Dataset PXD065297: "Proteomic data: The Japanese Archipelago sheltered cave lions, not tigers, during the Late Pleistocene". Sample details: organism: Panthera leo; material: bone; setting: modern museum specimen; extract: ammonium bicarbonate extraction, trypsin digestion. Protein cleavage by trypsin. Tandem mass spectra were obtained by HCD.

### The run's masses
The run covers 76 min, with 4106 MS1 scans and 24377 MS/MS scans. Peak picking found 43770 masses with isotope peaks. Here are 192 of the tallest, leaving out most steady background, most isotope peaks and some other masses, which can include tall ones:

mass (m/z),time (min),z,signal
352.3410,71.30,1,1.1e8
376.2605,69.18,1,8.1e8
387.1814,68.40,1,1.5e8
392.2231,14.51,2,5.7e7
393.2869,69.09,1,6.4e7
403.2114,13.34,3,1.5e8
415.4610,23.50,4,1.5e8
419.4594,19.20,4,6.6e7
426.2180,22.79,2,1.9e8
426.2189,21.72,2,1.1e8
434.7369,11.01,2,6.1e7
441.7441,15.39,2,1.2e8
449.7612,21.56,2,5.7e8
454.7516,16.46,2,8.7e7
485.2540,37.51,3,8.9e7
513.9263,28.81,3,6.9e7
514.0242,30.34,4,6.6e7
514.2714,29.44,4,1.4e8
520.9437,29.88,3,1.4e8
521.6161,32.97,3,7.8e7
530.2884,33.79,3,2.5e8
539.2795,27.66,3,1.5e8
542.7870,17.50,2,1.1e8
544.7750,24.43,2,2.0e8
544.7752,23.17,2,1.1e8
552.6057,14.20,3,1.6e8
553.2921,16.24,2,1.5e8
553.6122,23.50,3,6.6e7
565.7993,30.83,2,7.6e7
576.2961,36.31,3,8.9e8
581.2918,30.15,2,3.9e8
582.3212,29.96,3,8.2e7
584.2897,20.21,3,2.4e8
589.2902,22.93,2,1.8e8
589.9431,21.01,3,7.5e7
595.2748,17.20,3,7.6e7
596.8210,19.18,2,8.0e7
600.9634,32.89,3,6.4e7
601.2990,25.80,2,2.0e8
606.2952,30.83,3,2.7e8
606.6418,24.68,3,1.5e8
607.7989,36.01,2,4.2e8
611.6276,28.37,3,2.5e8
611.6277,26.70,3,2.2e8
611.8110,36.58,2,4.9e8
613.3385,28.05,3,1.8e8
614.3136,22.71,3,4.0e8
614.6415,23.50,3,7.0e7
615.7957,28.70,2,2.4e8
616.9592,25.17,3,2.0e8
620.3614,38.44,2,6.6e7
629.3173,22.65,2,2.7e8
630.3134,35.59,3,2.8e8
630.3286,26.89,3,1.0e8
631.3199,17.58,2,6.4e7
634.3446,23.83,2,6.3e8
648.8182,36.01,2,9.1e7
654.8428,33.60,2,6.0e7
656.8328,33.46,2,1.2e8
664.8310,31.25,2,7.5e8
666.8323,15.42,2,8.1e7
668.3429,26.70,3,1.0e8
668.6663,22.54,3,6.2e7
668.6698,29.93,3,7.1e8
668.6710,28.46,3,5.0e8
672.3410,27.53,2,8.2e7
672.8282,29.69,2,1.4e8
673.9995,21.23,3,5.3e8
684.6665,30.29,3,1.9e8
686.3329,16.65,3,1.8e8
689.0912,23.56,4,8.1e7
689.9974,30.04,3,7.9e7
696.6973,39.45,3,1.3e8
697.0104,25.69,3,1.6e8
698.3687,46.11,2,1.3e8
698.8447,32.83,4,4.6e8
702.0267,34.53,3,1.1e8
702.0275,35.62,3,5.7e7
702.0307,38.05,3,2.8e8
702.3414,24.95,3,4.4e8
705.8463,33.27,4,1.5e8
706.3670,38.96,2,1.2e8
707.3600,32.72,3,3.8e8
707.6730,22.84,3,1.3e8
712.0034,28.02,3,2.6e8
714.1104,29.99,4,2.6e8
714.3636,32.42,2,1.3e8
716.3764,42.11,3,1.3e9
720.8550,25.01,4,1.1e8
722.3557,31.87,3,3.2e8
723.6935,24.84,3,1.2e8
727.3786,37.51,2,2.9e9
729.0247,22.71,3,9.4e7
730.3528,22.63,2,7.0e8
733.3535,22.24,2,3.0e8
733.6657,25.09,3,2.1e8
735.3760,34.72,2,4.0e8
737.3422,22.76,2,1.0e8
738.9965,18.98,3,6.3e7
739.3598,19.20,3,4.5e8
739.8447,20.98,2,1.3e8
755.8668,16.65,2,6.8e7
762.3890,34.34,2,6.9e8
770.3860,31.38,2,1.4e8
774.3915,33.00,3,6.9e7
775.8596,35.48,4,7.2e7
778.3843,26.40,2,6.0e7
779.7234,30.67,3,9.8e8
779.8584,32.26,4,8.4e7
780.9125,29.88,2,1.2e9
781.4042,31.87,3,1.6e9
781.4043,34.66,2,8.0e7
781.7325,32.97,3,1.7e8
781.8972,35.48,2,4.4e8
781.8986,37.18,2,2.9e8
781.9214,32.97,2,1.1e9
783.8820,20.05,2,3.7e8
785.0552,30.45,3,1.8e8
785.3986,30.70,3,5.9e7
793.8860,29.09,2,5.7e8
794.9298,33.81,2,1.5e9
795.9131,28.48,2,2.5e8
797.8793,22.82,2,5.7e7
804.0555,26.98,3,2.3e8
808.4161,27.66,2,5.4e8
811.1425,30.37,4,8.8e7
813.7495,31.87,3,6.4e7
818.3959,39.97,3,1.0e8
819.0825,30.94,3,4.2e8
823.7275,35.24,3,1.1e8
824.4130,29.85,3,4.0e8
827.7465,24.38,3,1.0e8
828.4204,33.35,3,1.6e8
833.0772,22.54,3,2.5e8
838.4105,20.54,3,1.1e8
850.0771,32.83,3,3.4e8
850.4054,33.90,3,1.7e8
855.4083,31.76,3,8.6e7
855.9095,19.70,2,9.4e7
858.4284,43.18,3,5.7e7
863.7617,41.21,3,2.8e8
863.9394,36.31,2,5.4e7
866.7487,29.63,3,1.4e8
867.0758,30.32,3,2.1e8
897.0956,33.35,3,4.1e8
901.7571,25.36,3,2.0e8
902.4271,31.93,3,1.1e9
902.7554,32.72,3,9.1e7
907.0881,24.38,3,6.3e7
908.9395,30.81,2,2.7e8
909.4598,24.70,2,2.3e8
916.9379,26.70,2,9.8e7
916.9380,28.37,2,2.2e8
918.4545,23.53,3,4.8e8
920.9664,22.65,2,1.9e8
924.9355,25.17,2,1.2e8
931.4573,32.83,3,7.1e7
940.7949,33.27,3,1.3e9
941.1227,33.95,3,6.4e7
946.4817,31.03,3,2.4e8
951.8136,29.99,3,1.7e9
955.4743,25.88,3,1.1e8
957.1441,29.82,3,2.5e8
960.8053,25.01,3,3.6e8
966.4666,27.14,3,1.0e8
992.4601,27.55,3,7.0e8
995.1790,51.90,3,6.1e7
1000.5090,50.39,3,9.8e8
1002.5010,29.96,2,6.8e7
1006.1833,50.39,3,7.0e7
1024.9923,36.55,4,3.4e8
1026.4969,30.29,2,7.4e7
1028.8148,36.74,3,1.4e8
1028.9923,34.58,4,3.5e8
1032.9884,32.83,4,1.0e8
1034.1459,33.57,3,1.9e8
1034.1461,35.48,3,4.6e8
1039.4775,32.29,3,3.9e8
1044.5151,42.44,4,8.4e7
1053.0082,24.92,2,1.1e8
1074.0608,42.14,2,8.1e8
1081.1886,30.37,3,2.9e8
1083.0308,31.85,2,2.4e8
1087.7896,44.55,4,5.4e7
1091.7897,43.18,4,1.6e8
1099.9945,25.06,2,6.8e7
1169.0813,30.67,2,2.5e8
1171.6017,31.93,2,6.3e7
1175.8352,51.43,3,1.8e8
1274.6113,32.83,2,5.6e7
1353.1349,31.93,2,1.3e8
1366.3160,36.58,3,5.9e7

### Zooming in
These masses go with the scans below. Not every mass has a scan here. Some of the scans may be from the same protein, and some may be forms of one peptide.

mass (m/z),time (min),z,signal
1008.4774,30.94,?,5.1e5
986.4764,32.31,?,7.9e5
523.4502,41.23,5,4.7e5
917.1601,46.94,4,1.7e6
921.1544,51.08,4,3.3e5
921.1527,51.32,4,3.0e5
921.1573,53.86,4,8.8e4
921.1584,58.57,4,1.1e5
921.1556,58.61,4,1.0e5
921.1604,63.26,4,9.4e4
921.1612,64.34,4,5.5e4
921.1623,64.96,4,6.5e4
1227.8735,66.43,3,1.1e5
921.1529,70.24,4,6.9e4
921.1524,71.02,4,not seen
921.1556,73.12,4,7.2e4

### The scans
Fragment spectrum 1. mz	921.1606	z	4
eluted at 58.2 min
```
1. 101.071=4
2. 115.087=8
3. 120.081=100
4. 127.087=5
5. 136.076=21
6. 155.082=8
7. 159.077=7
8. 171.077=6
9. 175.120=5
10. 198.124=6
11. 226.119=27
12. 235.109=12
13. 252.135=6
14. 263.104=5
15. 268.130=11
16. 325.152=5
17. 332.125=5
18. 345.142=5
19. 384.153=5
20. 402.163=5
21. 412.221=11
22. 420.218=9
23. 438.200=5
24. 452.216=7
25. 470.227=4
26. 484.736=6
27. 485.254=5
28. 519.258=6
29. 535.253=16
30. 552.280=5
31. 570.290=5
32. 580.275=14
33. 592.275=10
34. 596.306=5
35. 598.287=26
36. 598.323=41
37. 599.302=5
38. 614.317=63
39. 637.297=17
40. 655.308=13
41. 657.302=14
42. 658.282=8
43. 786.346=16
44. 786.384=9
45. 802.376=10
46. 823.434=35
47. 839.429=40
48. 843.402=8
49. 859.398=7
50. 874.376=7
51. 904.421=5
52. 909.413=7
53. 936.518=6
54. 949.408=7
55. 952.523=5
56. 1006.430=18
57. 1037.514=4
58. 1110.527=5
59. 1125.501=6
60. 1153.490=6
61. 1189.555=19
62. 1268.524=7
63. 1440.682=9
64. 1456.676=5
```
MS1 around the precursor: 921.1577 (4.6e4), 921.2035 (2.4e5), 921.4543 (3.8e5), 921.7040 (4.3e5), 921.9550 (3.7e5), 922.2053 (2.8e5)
Fragment assignments: none
Assignment: unknown

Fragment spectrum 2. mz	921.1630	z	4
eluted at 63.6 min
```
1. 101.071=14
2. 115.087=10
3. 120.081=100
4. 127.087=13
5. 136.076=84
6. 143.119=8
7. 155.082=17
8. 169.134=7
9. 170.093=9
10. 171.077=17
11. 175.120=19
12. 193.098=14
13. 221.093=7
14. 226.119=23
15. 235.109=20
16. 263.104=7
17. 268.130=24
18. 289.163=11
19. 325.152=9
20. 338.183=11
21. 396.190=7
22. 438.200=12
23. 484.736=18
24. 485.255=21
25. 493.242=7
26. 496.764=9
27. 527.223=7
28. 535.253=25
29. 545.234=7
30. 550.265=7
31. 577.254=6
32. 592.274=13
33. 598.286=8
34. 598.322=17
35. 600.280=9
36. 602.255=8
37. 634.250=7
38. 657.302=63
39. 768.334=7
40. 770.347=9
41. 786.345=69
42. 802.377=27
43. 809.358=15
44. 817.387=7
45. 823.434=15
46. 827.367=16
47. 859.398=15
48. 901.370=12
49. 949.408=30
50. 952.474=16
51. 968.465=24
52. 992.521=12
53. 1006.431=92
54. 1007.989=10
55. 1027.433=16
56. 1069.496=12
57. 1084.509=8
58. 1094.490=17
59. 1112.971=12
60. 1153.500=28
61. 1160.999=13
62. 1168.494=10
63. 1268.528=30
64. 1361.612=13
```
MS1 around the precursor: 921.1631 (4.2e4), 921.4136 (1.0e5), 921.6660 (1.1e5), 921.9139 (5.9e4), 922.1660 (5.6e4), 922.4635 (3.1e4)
Fragment assignments: 101.071: immonium Q, 120.081: immonium F, 127.087: int GP-28, 136.076: immonium Y, 155.082: int GP, 171.077: int P[Oxidation]G, 175.120: y1, 193.098: int GY-28, 221.093: int GY, 226.119: int GPA, 235.109: int DF-28, 263.104: int DF, 268.130: int GPP[Oxidation], 325.152: int GPP[Oxidation]G, 338.183: y2, 438.200: int P[Oxidation]GPP[Oxidation]G, 485.255: y3, 493.242: int PAGPP[Oxidation]G, 527.223: b6-18, 535.253: int PP[Oxidation]GPP[Oxidation]G, 545.234: b6, 577.254: y9^2, 600.280: y4, 602.255: b7, 657.302: y5, 768.334: y6-18, 770.347: b9, 786.345: y6, 809.358: b10-18, 827.367: b10, 949.408: y7, 1006.431: y8, 1027.433: y19^2, 1094.490: b13, 1153.500: y9, 1160.999: y22^2, 1268.528: y10, 1361.612: b16
Assignment: GSQGSQGPAGPP[Oxidation]GPP[Oxidation]GP[Oxidation]PGPP[Oxidation]GPSGGGYDFGYEGDFYR (20%); GSQGSQGPAGP[Oxidation]PGPP[Oxidation]GPP[Oxidation]GPP[Oxidation]GPSGGGYDFGYEGDFYR (20%)
Protein: Collagen type I alpha 2 chain (COL1A2, A0A8C8XMR9, Panthera leo), if the peptide is right

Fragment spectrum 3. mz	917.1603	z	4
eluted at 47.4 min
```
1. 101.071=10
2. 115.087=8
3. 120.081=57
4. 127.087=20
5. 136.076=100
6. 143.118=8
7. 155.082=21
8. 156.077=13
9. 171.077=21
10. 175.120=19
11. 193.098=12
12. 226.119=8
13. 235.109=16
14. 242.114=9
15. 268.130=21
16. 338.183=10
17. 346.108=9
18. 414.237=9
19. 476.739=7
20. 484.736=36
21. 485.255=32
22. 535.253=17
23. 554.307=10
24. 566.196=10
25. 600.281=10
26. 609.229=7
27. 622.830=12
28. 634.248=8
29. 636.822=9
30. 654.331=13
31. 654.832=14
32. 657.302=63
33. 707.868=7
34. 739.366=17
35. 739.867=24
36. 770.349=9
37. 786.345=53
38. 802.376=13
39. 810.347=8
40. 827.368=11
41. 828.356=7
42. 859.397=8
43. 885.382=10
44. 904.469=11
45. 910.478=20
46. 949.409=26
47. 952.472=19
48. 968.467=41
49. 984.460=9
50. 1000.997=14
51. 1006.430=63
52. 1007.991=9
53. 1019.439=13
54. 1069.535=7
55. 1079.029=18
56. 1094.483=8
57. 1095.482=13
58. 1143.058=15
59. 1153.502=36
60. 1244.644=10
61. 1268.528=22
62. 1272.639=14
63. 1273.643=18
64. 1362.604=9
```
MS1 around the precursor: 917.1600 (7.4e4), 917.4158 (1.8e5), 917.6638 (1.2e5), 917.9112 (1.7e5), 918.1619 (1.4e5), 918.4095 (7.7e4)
Fragment assignments: none
Assignment: no peptide assigned

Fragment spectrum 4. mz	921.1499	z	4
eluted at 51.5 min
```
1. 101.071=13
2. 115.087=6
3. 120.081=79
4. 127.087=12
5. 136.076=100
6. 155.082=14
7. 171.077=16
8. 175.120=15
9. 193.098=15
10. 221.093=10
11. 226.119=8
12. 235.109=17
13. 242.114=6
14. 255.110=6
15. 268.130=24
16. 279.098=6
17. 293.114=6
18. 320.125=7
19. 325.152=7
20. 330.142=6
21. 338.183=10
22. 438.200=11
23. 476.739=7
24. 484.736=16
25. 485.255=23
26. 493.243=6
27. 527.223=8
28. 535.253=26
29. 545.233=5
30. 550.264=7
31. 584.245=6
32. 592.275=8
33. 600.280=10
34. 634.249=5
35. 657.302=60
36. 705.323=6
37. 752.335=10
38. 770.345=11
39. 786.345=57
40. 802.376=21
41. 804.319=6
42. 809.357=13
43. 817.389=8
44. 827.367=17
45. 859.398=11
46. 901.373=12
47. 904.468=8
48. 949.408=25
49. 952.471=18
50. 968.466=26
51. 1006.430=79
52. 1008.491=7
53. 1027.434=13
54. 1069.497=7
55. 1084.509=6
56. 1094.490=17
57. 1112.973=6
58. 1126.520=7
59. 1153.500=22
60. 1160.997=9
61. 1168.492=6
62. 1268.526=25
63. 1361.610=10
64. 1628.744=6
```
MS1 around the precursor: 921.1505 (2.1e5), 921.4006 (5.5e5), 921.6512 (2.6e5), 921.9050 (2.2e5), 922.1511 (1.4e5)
Fragment assignments: 101.071: immonium Q, 120.081: immonium F, 127.087: int GP-28, 136.076: immonium Y, 155.082: int GP, 171.077: int P[Oxidation]G, 175.120: y1, 193.098: int GY-28, 221.093: int GY, 226.119: int GPA, 242.114: int GPS, 255.110: b3-18, 268.130: int GPP[Oxidation], 279.098: int YD, 293.114: int YE, 320.125: int DFG, 325.152: int GPP[Oxidation]G, 330.142: b4, 338.183: y2, 438.200: int P[Oxidation]GPP[Oxidation]G, 485.255: y3, 493.243: int PAGPP[Oxidation]G, 527.223: b6-18, 535.253: int PP[Oxidation]GPP[Oxidation]G, 545.233: b6, 584.245: b7-18, 600.280: y4, 657.302: y5, 752.335: b9-18, 770.345: b9, 786.345: y6, 809.357: b10-18, 827.367: b10, 949.408: y7, 1006.430: y8, 1027.434: y19^2, 1094.490: b13, 1153.500: y9, 1160.997: y22^2, 1268.526: y10, 1361.610: b16, 1628.744: b19
Assignment: GSQGSQGPAGPP[Oxidation]GPP[Oxidation]GPP[Oxidation]GPP[Oxidation]GPSGGGYDFGYEGDFYR (35%)
Protein: Collagen type I alpha 2 chain (COL1A2, A0A8C8XMR9, Panthera leo), if the peptide is right

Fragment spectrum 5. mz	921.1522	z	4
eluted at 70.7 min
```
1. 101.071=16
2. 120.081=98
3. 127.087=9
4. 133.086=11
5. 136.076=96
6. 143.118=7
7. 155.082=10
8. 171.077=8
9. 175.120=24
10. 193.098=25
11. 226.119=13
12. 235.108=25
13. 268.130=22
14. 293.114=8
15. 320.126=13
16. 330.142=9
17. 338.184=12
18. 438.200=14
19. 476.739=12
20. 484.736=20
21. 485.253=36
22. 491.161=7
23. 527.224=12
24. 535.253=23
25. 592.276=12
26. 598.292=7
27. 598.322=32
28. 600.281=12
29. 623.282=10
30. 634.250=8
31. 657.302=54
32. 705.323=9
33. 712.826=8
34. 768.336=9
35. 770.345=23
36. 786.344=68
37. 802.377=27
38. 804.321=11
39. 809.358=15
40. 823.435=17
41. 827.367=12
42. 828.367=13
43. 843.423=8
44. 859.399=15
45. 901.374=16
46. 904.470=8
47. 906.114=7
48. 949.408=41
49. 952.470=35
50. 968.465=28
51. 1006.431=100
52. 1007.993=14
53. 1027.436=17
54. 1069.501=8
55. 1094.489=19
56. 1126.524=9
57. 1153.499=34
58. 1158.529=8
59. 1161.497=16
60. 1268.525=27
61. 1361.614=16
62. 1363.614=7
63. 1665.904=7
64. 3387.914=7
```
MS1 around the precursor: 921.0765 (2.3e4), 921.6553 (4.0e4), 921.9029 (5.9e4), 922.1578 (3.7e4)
Fragment assignments: 101.071: immonium Q, 120.081: immonium F, 127.087: int GP-28, 136.076: immonium Y, 155.082: int GP, 171.077: int P[Oxidation]G, 175.120: y1, 226.119: int GPA, 268.130: int GPP[Oxidation], 293.114: int YE, 320.126: int DFG, 330.142: b4, 338.184: y2, 438.200: int P[Oxidation]GPP[Oxidation]G, 485.253: y3, 527.224: b6-18, 535.253: int PP[Oxidation]GPP[Oxidation]G, 600.281: y4, 657.302: y5, 768.336: y6-18, 770.345: b9, 786.344: y6, 809.358: b10-18, 827.367: b10, 828.367: b10 13C, 949.408: y7, 1006.431: y8, 1027.436: y19^2, 1094.489: b13, 1153.499: y9, 1268.525: y10, 1361.614: b16
Assignment: GSQGSQGPAGPP[Oxidation]GPP[Oxidation]GP[Oxidation]PGP[Oxidation]PGPSGGGYDFGYEGDFYR (35%)
Protein: Collagen type I alpha 2 chain (COL1A2, A0A8C8XMR9, Panthera leo), if the peptide is right

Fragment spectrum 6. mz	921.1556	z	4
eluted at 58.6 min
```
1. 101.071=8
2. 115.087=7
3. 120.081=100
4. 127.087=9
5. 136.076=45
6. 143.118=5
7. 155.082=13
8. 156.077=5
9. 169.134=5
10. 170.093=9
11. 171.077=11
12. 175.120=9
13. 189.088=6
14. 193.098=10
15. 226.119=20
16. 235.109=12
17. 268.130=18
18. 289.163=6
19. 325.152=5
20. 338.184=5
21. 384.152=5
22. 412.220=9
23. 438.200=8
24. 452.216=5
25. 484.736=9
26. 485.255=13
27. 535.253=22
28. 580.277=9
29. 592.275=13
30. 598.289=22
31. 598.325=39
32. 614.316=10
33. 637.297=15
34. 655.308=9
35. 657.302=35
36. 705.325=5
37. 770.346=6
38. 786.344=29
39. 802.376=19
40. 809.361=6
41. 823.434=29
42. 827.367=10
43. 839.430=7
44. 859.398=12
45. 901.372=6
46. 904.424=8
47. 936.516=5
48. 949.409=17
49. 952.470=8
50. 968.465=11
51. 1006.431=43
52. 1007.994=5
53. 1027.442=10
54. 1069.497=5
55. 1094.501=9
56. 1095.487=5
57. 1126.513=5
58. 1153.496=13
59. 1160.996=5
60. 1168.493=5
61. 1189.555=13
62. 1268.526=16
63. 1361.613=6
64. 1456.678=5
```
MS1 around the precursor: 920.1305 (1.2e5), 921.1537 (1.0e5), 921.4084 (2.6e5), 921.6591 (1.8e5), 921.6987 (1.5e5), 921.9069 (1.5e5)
Fragment assignments: 101.071: immonium Q, 120.081: immonium F, 127.087: int GP-28, 136.076: immonium Y, 155.082: int GP, 171.077: int P[Oxidation]G, 175.120: y1, 226.119: int GPA, 268.130: int GPP[Oxidation], 325.152: int GPP[Oxidation]G, 338.184: y2, 438.200: int P[Oxidation]GPP[Oxidation]G, 452.216: int P[Oxidation]PGPS, 485.255: y3, 535.253: int PP[Oxidation]GPP[Oxidation]G, 657.302: y5, 770.346: b9, 786.344: y6, 809.361: b10-18, 827.367: b10, 949.409: y7, 1006.431: y8, 1027.442: y19^2, 1094.501: b13, 1153.496: y9, 1160.996: y22^2, 1268.526: y10, 1361.613: b16
Assignment: GSQGSQGPAGPP[Oxidation]GPP[Oxidation]GP[Oxidation]PGP[Oxidation]PGPSGGGYDFGYEGDFYR (10%); GSQGSQGPAGP[Oxidation]PGPP[Oxidation]GPP[Oxidation]GP[Oxidation]PGPSGGGYDFGYEGDFYR (10%); GSQGSQGPAGP[Oxidation]PGPP[Oxidation]GP[Oxidation]PGPP[Oxidation]GPSGGGYDFGYEGDFYR (10%)
Protein: Collagen type I alpha 2 chain (COL1A2, A0A8C8XMR9, Panthera leo), if the peptide is right

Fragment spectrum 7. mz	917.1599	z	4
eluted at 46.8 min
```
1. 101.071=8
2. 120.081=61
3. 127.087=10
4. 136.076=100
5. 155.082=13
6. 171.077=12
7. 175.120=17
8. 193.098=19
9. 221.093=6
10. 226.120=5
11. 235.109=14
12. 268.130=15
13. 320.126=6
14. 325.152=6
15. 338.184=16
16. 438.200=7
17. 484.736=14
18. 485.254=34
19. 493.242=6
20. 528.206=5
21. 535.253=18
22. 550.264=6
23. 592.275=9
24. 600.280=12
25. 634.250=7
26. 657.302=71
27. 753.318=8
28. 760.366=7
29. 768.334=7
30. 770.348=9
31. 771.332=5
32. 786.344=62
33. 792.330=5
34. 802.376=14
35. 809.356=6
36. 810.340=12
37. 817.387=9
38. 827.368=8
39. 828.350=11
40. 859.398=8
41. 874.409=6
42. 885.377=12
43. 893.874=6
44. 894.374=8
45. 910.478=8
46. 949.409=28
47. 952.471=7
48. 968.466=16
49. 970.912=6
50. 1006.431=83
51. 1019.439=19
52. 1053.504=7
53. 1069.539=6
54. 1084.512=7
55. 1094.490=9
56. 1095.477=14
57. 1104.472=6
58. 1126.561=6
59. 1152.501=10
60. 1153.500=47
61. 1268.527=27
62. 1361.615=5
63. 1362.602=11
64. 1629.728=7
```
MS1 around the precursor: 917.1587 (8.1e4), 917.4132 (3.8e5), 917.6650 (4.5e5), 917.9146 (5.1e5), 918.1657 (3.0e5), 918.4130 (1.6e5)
Fragment assignments: 101.071: immonium Q, 120.081: immonium F, 127.087: int GP-28, 136.076: immonium Y, 155.082: int GP, 171.077: int P[Oxidation]G, 175.120: y1, 193.098: int GY-28, 221.093: int GY, 226.120: int GPA, 268.130: int GPP[Oxidation], 320.126: int DFG, 325.152: int GPP[Oxidation]G, 338.184: y2, 438.200: int P[Oxidation]GPP[Oxidation]G, 485.254: y3, 493.242: int PAGPP[Oxidation]G, 528.206: b6-17, 535.253: int PP[Oxidation]GPP[Oxidation]G, 600.280: y4, 657.302: y5, 753.318: b9-17, 768.334: y6-18, 770.348: b9, 786.344: y6, 809.356: b10-18, 810.340: b10-17, 827.368: b10, 893.874: y16^2, 894.374: y16^2 13C, 949.409: y7, 970.912: y18^2, 1006.431: y8, 1019.439: y19^2, 1094.490: b13, 1095.477: y21-18^2, 1104.472: y21^2, 1153.500: y9, 1268.527: y10, 1361.615: b16, 1362.602: y27-18^2
Assignment: GSQGSQGPAGPP[Oxidation]GPP[Oxidation]GPP[Oxidation]GPPGPSGGGYDFGYEGDFYR (35%)
Protein: Collagen type I alpha 2 chain (COL1A2, A0A8C8XMR9, Panthera leo), if the peptide is right

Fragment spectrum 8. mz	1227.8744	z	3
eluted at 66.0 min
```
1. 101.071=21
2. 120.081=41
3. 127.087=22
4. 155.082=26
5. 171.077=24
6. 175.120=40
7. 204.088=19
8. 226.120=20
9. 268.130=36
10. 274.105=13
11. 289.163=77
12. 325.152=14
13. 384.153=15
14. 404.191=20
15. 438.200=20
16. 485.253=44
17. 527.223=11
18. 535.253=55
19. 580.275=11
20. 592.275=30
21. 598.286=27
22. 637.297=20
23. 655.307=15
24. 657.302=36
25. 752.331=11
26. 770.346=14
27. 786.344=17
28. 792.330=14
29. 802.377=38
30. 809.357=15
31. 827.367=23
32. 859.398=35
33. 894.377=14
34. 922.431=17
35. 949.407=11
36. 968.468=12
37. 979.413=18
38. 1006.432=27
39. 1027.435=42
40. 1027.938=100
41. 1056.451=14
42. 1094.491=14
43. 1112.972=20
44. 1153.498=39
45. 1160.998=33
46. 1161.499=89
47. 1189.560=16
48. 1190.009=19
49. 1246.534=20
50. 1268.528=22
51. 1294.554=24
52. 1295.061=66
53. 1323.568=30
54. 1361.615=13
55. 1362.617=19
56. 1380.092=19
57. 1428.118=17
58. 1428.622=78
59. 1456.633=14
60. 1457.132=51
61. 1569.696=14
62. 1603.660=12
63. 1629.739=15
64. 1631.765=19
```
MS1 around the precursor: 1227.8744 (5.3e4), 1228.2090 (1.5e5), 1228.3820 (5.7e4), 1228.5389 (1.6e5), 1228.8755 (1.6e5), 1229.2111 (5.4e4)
Fragment assignments: 101.071: immonium Q, 120.081: immonium F, 175.120: y1, 226.120: int GPA, 268.130: int GPP[Oxidation], 325.152: int GPP[Oxidation]G, 438.200: int P[Oxidation]GPP[Oxidation]G, 485.253: y3, 527.223: b6-18, 535.253: int PP[Oxidation]GPP[Oxidation]G, 657.302: y5, 752.331: b9-18, 770.346: b9, 786.344: y6, 809.357: b10-18, 827.367: b10, 949.407: y7, 1006.432: y8, 1027.435: y19^2, 1027.938: y19^2 13C, 1094.491: b13, 1153.498: y9, 1160.998: y22^2, 1161.499: y22^2 13C, 1268.528: y10, 1294.554: y25^2, 1295.061: y25^2 13C, 1361.615: b16, 1362.617: b16 13C, 1428.118: y28^2, 1456.633: y29^2
Assignment: GSQGSQGPAGPP[Oxidation]GPP[Oxidation]GP[Oxidation]PGPP[Oxidation]GPSGGGYDFGYEGDFYR (20%); GSQGSQGPAGPP[Oxidation]GP[Oxidation]PGPP[Oxidation]GPP[Oxidation]GPSGGGYDFGYEGDFYR (20%)
Protein: Collagen type I alpha 2 chain (COL1A2, A0A8C8XMR9, Panthera leo), if the peptide is right

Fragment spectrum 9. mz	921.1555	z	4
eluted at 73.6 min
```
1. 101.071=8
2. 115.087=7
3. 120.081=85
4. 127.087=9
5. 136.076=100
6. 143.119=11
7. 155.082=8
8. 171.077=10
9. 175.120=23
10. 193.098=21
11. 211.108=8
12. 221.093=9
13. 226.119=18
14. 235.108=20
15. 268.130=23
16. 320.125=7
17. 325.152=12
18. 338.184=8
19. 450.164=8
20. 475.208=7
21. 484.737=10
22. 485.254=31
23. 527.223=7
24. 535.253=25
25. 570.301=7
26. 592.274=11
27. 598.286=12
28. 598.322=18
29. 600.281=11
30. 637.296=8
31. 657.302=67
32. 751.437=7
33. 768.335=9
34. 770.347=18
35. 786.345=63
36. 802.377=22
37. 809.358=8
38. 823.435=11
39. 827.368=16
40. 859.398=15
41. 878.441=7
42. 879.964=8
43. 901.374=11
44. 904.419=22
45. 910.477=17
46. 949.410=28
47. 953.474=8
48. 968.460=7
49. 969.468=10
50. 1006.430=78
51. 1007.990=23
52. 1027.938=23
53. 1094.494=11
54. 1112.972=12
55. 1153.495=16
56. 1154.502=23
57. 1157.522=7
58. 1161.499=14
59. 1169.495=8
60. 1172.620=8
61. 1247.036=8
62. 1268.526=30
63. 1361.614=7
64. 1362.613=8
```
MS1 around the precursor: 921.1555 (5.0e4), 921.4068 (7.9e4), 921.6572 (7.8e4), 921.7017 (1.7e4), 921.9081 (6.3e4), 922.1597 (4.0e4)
Fragment assignments: 101.071: immonium Q, 120.081: immonium F, 127.087: int GP-28, 136.076: immonium Y, 155.082: int GP, 171.077: int P[Oxidation]G, 175.120: y1, 193.098: int GY-28, 211.108: int PP[Oxidation], 221.093: int GY, 226.119: int GPA, 268.130: int GPP[Oxidation], 320.125: int DFG, 325.152: int GPP[Oxidation]G, 338.184: y2, 475.208: y7^2, 485.254: y3, 527.223: b6-18, 535.253: int PP[Oxidation]GP[Oxidation]PG, 600.281: y4, 657.302: y5, 768.335: y6-18, 770.347: b9, 786.345: y6, 809.358: b10-18, 827.368: b10, 949.410: y7, 1006.430: y8, 1094.494: b13, 1153.495: y9, 1154.502: y9 13C, 1268.526: y10, 1361.614: b16, 1362.613: b16 13C
Assignment: GSQGSQGPAGPP[Oxidation]GP[Oxidation]PGPP[Oxidation]GP[Oxidation]PGPSGGGYDFGYEGDFYR (10%); GSQGSQGPAGP[Oxidation]PGP[Oxidation]PGPP[Oxidation]GPP[Oxidation]GPSGGGYDFGYEGDFYR (10%); GSQGSQGPAGP[Oxidation]PGPP[Oxidation]GPP[Oxidation]GP[Oxidation]PGPSGGGYDFGYEGDFYR (10%)
Protein: Collagen type I alpha 2 chain (COL1A2, A0A8C8XMR9, Panthera leo), if the peptide is right

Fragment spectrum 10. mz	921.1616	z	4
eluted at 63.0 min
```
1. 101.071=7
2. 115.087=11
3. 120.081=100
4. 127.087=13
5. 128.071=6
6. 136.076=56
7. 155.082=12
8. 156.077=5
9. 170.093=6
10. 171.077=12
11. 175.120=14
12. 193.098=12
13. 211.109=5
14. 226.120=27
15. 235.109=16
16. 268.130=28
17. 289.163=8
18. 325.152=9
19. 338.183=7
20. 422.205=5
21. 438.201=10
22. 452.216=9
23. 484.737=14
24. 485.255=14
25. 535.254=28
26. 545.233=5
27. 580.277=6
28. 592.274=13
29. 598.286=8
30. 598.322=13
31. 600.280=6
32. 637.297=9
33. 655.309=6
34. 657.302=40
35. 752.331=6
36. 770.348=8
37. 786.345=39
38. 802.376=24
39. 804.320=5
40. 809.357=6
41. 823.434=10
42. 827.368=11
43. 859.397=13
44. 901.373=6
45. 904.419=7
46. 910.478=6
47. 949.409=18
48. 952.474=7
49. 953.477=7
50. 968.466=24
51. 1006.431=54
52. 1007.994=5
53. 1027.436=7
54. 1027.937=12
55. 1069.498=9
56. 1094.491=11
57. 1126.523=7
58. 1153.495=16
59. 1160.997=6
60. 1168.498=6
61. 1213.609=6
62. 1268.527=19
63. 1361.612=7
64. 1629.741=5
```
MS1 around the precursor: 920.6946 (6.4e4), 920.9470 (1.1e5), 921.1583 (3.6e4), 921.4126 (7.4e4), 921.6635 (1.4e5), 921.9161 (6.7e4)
Fragment assignments: 101.071: immonium Q, 120.081: immonium F, 127.087: int GP-28, 136.076: immonium Y, 155.082: int GP, 171.077: int P[Oxidation]G, 175.120: y1, 211.109: int PP[Oxidation], 226.120: int GPA, 268.130: int GPP[Oxidation], 325.152: int GPP[Oxidation]G, 338.183: y2, 422.205: int PGPP[Oxidation]G, 438.201: int P[Oxidation]GP[Oxidation]PG, 452.216: int P[Oxidation]PGPS, 485.255: y3, 535.254: int PP[Oxidation]GP[Oxidation]PG, 545.233: b6, 600.280: y4, 657.302: y5, 752.331: b9-18, 770.348: b9, 786.345: y6, 809.357: b10-18, 827.368: b10, 949.409: y7, 1006.431: y8, 1027.436: y19^2, 1027.937: y19^2 13C, 1094.491: b13, 1153.495: y9, 1160.997: y22^2, 1268.527: y10, 1361.612: b16
Assignment: GSQGSQGPAGPP[Oxidation]GP[Oxidation]PGPP[Oxidation]GP[Oxidation]PGPSGGGYDFGYEGDFYR (10%); GSQGSQGPAGPP[Oxidation]GP[Oxidation]PGP[Oxidation]PGPP[Oxidation]GPSGGGYDFGYEGDFYR (10%); GSQGSQGPAGPP[Oxidation]GPP[Oxidation]GP[Oxidation]PGP[Oxidation]PGPSGGGYDFGYEGDFYR (10%)
Protein: Collagen type I alpha 2 chain (COL1A2, A0A8C8XMR9, Panthera leo), if the peptide is right

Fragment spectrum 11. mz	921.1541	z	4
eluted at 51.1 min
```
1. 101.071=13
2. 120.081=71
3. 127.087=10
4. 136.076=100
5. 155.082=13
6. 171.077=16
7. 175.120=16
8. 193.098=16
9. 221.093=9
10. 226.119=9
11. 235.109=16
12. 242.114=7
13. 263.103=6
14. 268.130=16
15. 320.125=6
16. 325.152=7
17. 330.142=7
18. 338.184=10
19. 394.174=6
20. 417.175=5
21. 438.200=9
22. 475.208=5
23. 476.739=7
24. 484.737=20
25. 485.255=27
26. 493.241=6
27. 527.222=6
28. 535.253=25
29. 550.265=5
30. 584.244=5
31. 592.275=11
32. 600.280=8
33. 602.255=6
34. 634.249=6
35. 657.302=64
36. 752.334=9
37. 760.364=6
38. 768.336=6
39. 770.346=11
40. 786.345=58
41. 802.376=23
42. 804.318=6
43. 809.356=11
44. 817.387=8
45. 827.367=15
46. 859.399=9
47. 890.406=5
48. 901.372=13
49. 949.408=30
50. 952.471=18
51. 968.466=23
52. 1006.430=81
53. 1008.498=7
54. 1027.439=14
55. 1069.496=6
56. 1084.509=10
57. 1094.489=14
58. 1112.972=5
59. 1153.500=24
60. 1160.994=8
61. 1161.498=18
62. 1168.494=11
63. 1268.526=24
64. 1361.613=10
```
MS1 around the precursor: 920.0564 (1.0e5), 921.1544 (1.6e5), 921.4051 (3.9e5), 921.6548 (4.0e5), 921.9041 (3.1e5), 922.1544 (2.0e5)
Fragment assignments: 101.071: immonium Q, 120.081: immonium F, 127.087: int GP-28, 136.076: immonium Y, 155.082: int GP, 171.077: int P[Oxidation]G, 175.120: y1, 193.098: int GY-28, 221.093: int GY, 226.119: int GPA, 235.109: int DF-28, 242.114: int GPS, 263.103: int DF, 268.130: int GPP[Oxidation], 320.125: int DFG, 325.152: int GPP[Oxidation]G, 330.142: b4, 338.184: y2, 417.175: b5, 438.200: int P[Oxidation]GPP[Oxidation]G, 475.208: y7^2, 485.255: y3, 493.241: int PAGPP[Oxidation]G, 527.222: b6-18, 535.253: int PP[Oxidation]GPP[Oxidation]G, 584.244: b7-18, 600.280: y4, 602.255: b7, 657.302: y5, 752.334: b9-18, 768.336: y6-18, 770.346: b9, 786.345: y6, 809.356: b10-18, 827.367: b10, 949.408: y7, 1006.430: y8, 1027.439: y19^2, 1094.489: b13, 1153.500: y9, 1160.994: y22^2, 1161.498: y22^2 13C, 1268.526: y10, 1361.613: b16
Assignment: GSQGSQGPAGPP[Oxidation]GPP[Oxidation]GPP[Oxidation]GPP[Oxidation]GPSGGGYDFGYEGDFYR (35%)
Protein: Collagen type I alpha 2 chain (COL1A2, A0A8C8XMR9, Panthera leo), if the peptide is right

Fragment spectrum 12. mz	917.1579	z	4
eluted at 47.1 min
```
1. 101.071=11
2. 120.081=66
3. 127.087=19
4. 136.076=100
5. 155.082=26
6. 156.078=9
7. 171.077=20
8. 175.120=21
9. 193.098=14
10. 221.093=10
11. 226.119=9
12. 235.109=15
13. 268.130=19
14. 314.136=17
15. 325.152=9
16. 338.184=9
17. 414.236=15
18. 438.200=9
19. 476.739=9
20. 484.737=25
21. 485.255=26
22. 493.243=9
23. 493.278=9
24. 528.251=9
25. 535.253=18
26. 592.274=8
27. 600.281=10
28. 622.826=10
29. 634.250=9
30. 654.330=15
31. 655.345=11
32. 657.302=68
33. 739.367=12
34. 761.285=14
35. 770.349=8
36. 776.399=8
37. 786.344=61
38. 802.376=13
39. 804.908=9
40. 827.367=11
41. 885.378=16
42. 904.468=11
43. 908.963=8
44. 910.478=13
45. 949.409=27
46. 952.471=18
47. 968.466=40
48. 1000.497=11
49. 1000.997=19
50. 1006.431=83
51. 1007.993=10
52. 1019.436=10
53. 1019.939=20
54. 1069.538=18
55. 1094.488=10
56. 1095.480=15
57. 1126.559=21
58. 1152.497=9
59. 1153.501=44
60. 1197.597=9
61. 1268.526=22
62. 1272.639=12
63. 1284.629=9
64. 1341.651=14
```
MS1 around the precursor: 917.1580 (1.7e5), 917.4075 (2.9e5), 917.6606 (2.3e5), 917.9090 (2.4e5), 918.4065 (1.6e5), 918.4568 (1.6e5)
Fragment assignments: none
Assignment: none found

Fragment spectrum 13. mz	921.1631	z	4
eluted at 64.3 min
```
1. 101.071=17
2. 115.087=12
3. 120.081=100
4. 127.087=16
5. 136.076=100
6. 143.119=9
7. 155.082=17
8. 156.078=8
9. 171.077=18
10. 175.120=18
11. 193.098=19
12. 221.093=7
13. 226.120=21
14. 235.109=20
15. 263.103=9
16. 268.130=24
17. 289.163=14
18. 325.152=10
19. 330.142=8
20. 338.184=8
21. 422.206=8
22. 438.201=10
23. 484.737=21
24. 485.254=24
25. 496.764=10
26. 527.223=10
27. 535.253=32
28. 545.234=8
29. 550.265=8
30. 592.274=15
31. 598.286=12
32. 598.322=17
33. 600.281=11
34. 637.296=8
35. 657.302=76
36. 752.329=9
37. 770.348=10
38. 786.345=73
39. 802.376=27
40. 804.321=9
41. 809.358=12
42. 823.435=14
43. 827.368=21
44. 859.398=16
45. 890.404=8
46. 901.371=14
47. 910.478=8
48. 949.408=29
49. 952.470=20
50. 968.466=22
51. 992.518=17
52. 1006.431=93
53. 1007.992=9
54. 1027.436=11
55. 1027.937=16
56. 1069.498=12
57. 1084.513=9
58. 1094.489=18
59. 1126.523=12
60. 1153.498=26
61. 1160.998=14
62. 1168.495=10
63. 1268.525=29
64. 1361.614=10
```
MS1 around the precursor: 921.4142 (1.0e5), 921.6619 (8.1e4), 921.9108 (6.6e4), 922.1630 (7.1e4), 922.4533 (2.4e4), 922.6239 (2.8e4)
Fragment assignments: 101.071: immonium Q, 120.081: immonium F, 127.087: int GP-28, 136.076: immonium Y, 155.082: int GP, 171.077: int P[Oxidation]G, 175.120: y1, 193.098: int GY-28, 221.093: int GY, 226.120: int GPA, 235.109: int DF-28, 263.103: int DF, 268.130: int GPP[Oxidation], 325.152: int GPP[Oxidation]G, 330.142: b4, 338.184: y2, 422.206: int PGPP[Oxidation]G, 438.201: int P[Oxidation]GPP[Oxidation]G, 485.254: y3, 527.223: b6-18, 535.253: int PP[Oxidation]GPP[Oxidation]G, 545.234: b6, 600.281: y4, 657.302: y5, 752.329: b9-18, 770.348: b9, 786.345: y6, 809.358: b10-18, 827.368: b10, 949.408: y7, 1006.431: y8, 1027.436: y19^2, 1027.937: y19^2 13C, 1094.489: b13, 1153.498: y9, 1160.998: y22^2, 1268.525: y10, 1361.614: b16
Assignment: GSQGSQGPAGPP[Oxidation]GPP[Oxidation]GP[Oxidation]PGPP[Oxidation]GPSGGGYDFGYEGDFYR (20%); GSQGSQGPAGP[Oxidation]PGPP[Oxidation]GPP[Oxidation]GPP[Oxidation]GPSGGGYDFGYEGDFYR (20%)
Protein: Collagen type I alpha 2 chain (COL1A2, A0A8C8XMR9, Panthera leo), if the peptide is right

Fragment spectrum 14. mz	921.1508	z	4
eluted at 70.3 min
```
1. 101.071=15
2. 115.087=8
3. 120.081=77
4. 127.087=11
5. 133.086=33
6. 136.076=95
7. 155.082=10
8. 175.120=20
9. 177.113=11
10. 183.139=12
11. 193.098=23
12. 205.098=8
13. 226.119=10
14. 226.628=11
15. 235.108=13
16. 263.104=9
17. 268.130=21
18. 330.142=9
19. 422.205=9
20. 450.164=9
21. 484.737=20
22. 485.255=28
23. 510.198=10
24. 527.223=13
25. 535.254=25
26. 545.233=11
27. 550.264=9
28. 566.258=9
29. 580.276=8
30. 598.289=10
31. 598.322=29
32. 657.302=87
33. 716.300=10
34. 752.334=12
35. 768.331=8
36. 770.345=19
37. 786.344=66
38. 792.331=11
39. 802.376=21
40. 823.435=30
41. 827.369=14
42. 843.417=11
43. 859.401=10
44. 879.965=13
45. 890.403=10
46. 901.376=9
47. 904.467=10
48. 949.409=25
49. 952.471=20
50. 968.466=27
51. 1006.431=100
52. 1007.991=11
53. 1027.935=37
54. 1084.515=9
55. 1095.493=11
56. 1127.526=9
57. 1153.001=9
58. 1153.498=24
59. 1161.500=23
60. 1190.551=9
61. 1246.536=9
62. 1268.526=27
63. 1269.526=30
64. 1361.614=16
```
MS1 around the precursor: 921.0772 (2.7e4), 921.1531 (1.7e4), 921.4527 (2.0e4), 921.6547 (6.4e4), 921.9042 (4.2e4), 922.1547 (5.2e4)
Fragment assignments: none
Assignment: unknown

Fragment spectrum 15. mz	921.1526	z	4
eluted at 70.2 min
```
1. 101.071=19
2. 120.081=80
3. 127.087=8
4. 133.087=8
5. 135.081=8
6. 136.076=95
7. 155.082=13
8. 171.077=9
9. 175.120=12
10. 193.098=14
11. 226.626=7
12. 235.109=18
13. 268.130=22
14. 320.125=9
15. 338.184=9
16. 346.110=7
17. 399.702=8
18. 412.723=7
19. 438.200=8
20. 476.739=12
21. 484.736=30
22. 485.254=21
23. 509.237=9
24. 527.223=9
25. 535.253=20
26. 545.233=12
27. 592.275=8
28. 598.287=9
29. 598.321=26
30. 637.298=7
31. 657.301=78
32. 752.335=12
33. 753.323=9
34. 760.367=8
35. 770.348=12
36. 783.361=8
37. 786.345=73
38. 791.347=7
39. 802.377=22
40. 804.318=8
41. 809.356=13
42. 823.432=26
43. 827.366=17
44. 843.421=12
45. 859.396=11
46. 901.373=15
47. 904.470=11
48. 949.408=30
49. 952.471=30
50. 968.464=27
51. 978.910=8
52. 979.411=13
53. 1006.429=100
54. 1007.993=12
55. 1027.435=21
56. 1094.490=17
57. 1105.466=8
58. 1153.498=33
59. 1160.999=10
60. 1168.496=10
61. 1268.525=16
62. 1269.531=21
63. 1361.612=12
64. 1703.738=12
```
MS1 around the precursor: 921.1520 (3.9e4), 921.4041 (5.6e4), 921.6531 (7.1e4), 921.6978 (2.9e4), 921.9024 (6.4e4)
Fragment assignments: 101.071: immonium Q, 120.081: immonium F, 127.087: int GP-28, 136.076: immonium Y, 155.082: int GP, 171.077: int P[Oxidation]G, 175.120: y1, 268.130: int GPP[Oxidation], 320.125: int DFG, 338.184: y2, 438.200: int P[Oxidation]GP[Oxidation]PG, 485.254: y3, 509.237: int PP[Oxidation]GPSG, 527.223: b6-18, 535.253: int PP[Oxidation]GP[Oxidation]PG, 545.233: b6, 657.301: y5, 752.335: b9-18, 753.323: b9-17, 770.348: b9, 786.345: y6, 809.356: b10-18, 827.366: b10, 949.408: y7, 978.910: y18^2, 979.411: y18^2 13C, 1006.429: y8, 1027.435: y19^2, 1094.490: b13, 1153.498: y9, 1160.999: y22^2, 1268.525: y10, 1269.531: y10 13C, 1361.612: b16
Assignment: GSQGSQGPAGPP[Oxidation]GP[Oxidation]PGPP[Oxidation]GPP[Oxidation]GPSGGGYDFGYEGDFYR (20%); GSQGSQGPAGPP[Oxidation]GPP[Oxidation]GP[Oxidation]PGPP[Oxidation]GPSGGGYDFGYEGDFYR (20%)
Protein: Collagen type I alpha 2 chain (COL1A2, A0A8C8XMR9, Panthera leo), if the peptide is right

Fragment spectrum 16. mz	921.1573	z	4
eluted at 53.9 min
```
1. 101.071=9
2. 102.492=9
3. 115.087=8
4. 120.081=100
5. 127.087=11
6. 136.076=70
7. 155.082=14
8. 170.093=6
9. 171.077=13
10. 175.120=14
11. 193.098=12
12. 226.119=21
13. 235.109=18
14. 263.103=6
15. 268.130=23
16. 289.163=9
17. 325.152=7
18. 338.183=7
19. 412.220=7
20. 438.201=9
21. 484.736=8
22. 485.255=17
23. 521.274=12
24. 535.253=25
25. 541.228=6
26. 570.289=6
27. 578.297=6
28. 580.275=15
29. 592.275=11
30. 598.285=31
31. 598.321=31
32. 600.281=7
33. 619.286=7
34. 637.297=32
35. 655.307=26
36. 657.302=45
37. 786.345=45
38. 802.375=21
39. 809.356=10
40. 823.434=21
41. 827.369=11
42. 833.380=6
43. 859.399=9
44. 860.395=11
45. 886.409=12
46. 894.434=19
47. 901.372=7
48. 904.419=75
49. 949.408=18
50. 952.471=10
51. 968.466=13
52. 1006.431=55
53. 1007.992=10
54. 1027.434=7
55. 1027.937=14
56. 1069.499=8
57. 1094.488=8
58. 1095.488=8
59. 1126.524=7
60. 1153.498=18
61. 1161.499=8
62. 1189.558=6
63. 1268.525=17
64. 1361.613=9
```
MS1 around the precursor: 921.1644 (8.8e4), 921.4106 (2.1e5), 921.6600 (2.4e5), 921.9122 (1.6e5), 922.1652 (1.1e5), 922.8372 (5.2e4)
Fragment assignments: 101.071: immonium Q, 120.081: immonium F, 127.087: int GP-28, 136.076: immonium Y, 155.082: int GP, 171.077: int P[Oxidation]G, 175.120: y1, 226.119: int GPA, 235.109: int DF-28, 263.103: int DF, 268.130: int GPP[Oxidation], 325.152: int GPP[Oxidation]G, 338.183: y2, 438.201: int P[Oxidation]GP[Oxidation]PG, 485.255: y3, 535.253: int PP[Oxidation]GP[Oxidation]PG, 600.281: y4, 657.302: y5, 786.345: y6, 809.356: b10-18, 827.369: b10, 949.408: y7, 1006.431: y8, 1027.434: y19^2, 1027.937: y19^2 13C, 1094.488: b13, 1095.488: b13 13C, 1153.498: y9, 1268.525: y10, 1361.613: b16
Assignment: GSQGSQGPAGPP[Oxidation]GP[Oxidation]PGPP[Oxidation]GPP[Oxidation]GPSGGGYDFGYEGDFYR (15%); GSQGSQGPAGPP[Oxidation]GPP[Oxidation]GPP[Oxidation]GP[Oxidation]PGPSGGGYDFGYEGDFYR (15%)
Protein: Collagen type I alpha 2 chain (COL1A2, A0A8C8XMR9, Panthera leo), if the peptide is right

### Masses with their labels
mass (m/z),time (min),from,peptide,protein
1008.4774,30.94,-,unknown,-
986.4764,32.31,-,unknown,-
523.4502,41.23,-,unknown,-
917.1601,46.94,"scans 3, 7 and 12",GSQGSQGPAGPP[Oxidation]GPP[Oxidation]GPP[Oxidation]GPPGPSGGGYDFGYEGDFYR (only a guess),"COL1A2, if the peptide is right"
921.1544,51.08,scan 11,GSQGSQGPAGPP[Oxidation]GPP[Oxidation]GPP[Oxidation]GPP[Oxidation]GPSGGGYDFGYEGDFYR (only a guess),"COL1A2, if the peptide is right"
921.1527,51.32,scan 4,GSQGSQGPAGPP[Oxidation]GPP[Oxidation]GPP[Oxidation]GPP[Oxidation]GPSGGGYDFGYEGDFYR (only a guess),"COL1A2, if the peptide is right"
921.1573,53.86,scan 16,GSQGSQGPAGPP[Oxidation]GP[Oxidation]PGPP[Oxidation]GPP[Oxidation]GPSGGGYDFGYEGDFYR (only a guess),"COL1A2, if the peptide is right"
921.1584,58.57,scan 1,unknown,-
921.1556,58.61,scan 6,GSQGSQGPAGPP[Oxidation]GPP[Oxidation]GP[Oxidation]PGP[Oxidation]PGPSGGGYDFGYEGDFYR (only a guess),"COL1A2, if the peptide is right"
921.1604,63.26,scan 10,GSQGSQGPAGPP[Oxidation]GP[Oxidation]PGPP[Oxidation]GP[Oxidation]PGPSGGGYDFGYEGDFYR (only a guess),"COL1A2, if the peptide is right"
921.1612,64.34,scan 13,GSQGSQGPAGPP[Oxidation]GPP[Oxidation]GP[Oxidation]PGPP[Oxidation]GPSGGGYDFGYEGDFYR (only a guess),"COL1A2, if the peptide is right"
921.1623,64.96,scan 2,GSQGSQGPAGPP[Oxidation]GPP[Oxidation]GP[Oxidation]PGPP[Oxidation]GPSGGGYDFGYEGDFYR (only a guess),"COL1A2, if the peptide is right"
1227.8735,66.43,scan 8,GSQGSQGPAGPP[Oxidation]GPP[Oxidation]GP[Oxidation]PGPP[Oxidation]GPSGGGYDFGYEGDFYR (only a guess),"COL1A2, if the peptide is right"
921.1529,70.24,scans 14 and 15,GSQGSQGPAGPP[Oxidation]GP[Oxidation]PGPP[Oxidation]GPP[Oxidation]GPSGGGYDFGYEGDFYR (only a guess),"COL1A2, if the peptide is right"
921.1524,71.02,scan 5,GSQGSQGPAGPP[Oxidation]GPP[Oxidation]GP[Oxidation]PGP[Oxidation]PGPSGGGYDFGYEGDFYR (only a guess),"COL1A2, if the peptide is right"
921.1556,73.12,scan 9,GSQGSQGPAGPP[Oxidation]GP[Oxidation]PGPP[Oxidation]GP[Oxidation]PGPSGGGYDFGYEGDFYR (only a guess),"COL1A2, if the peptide is right"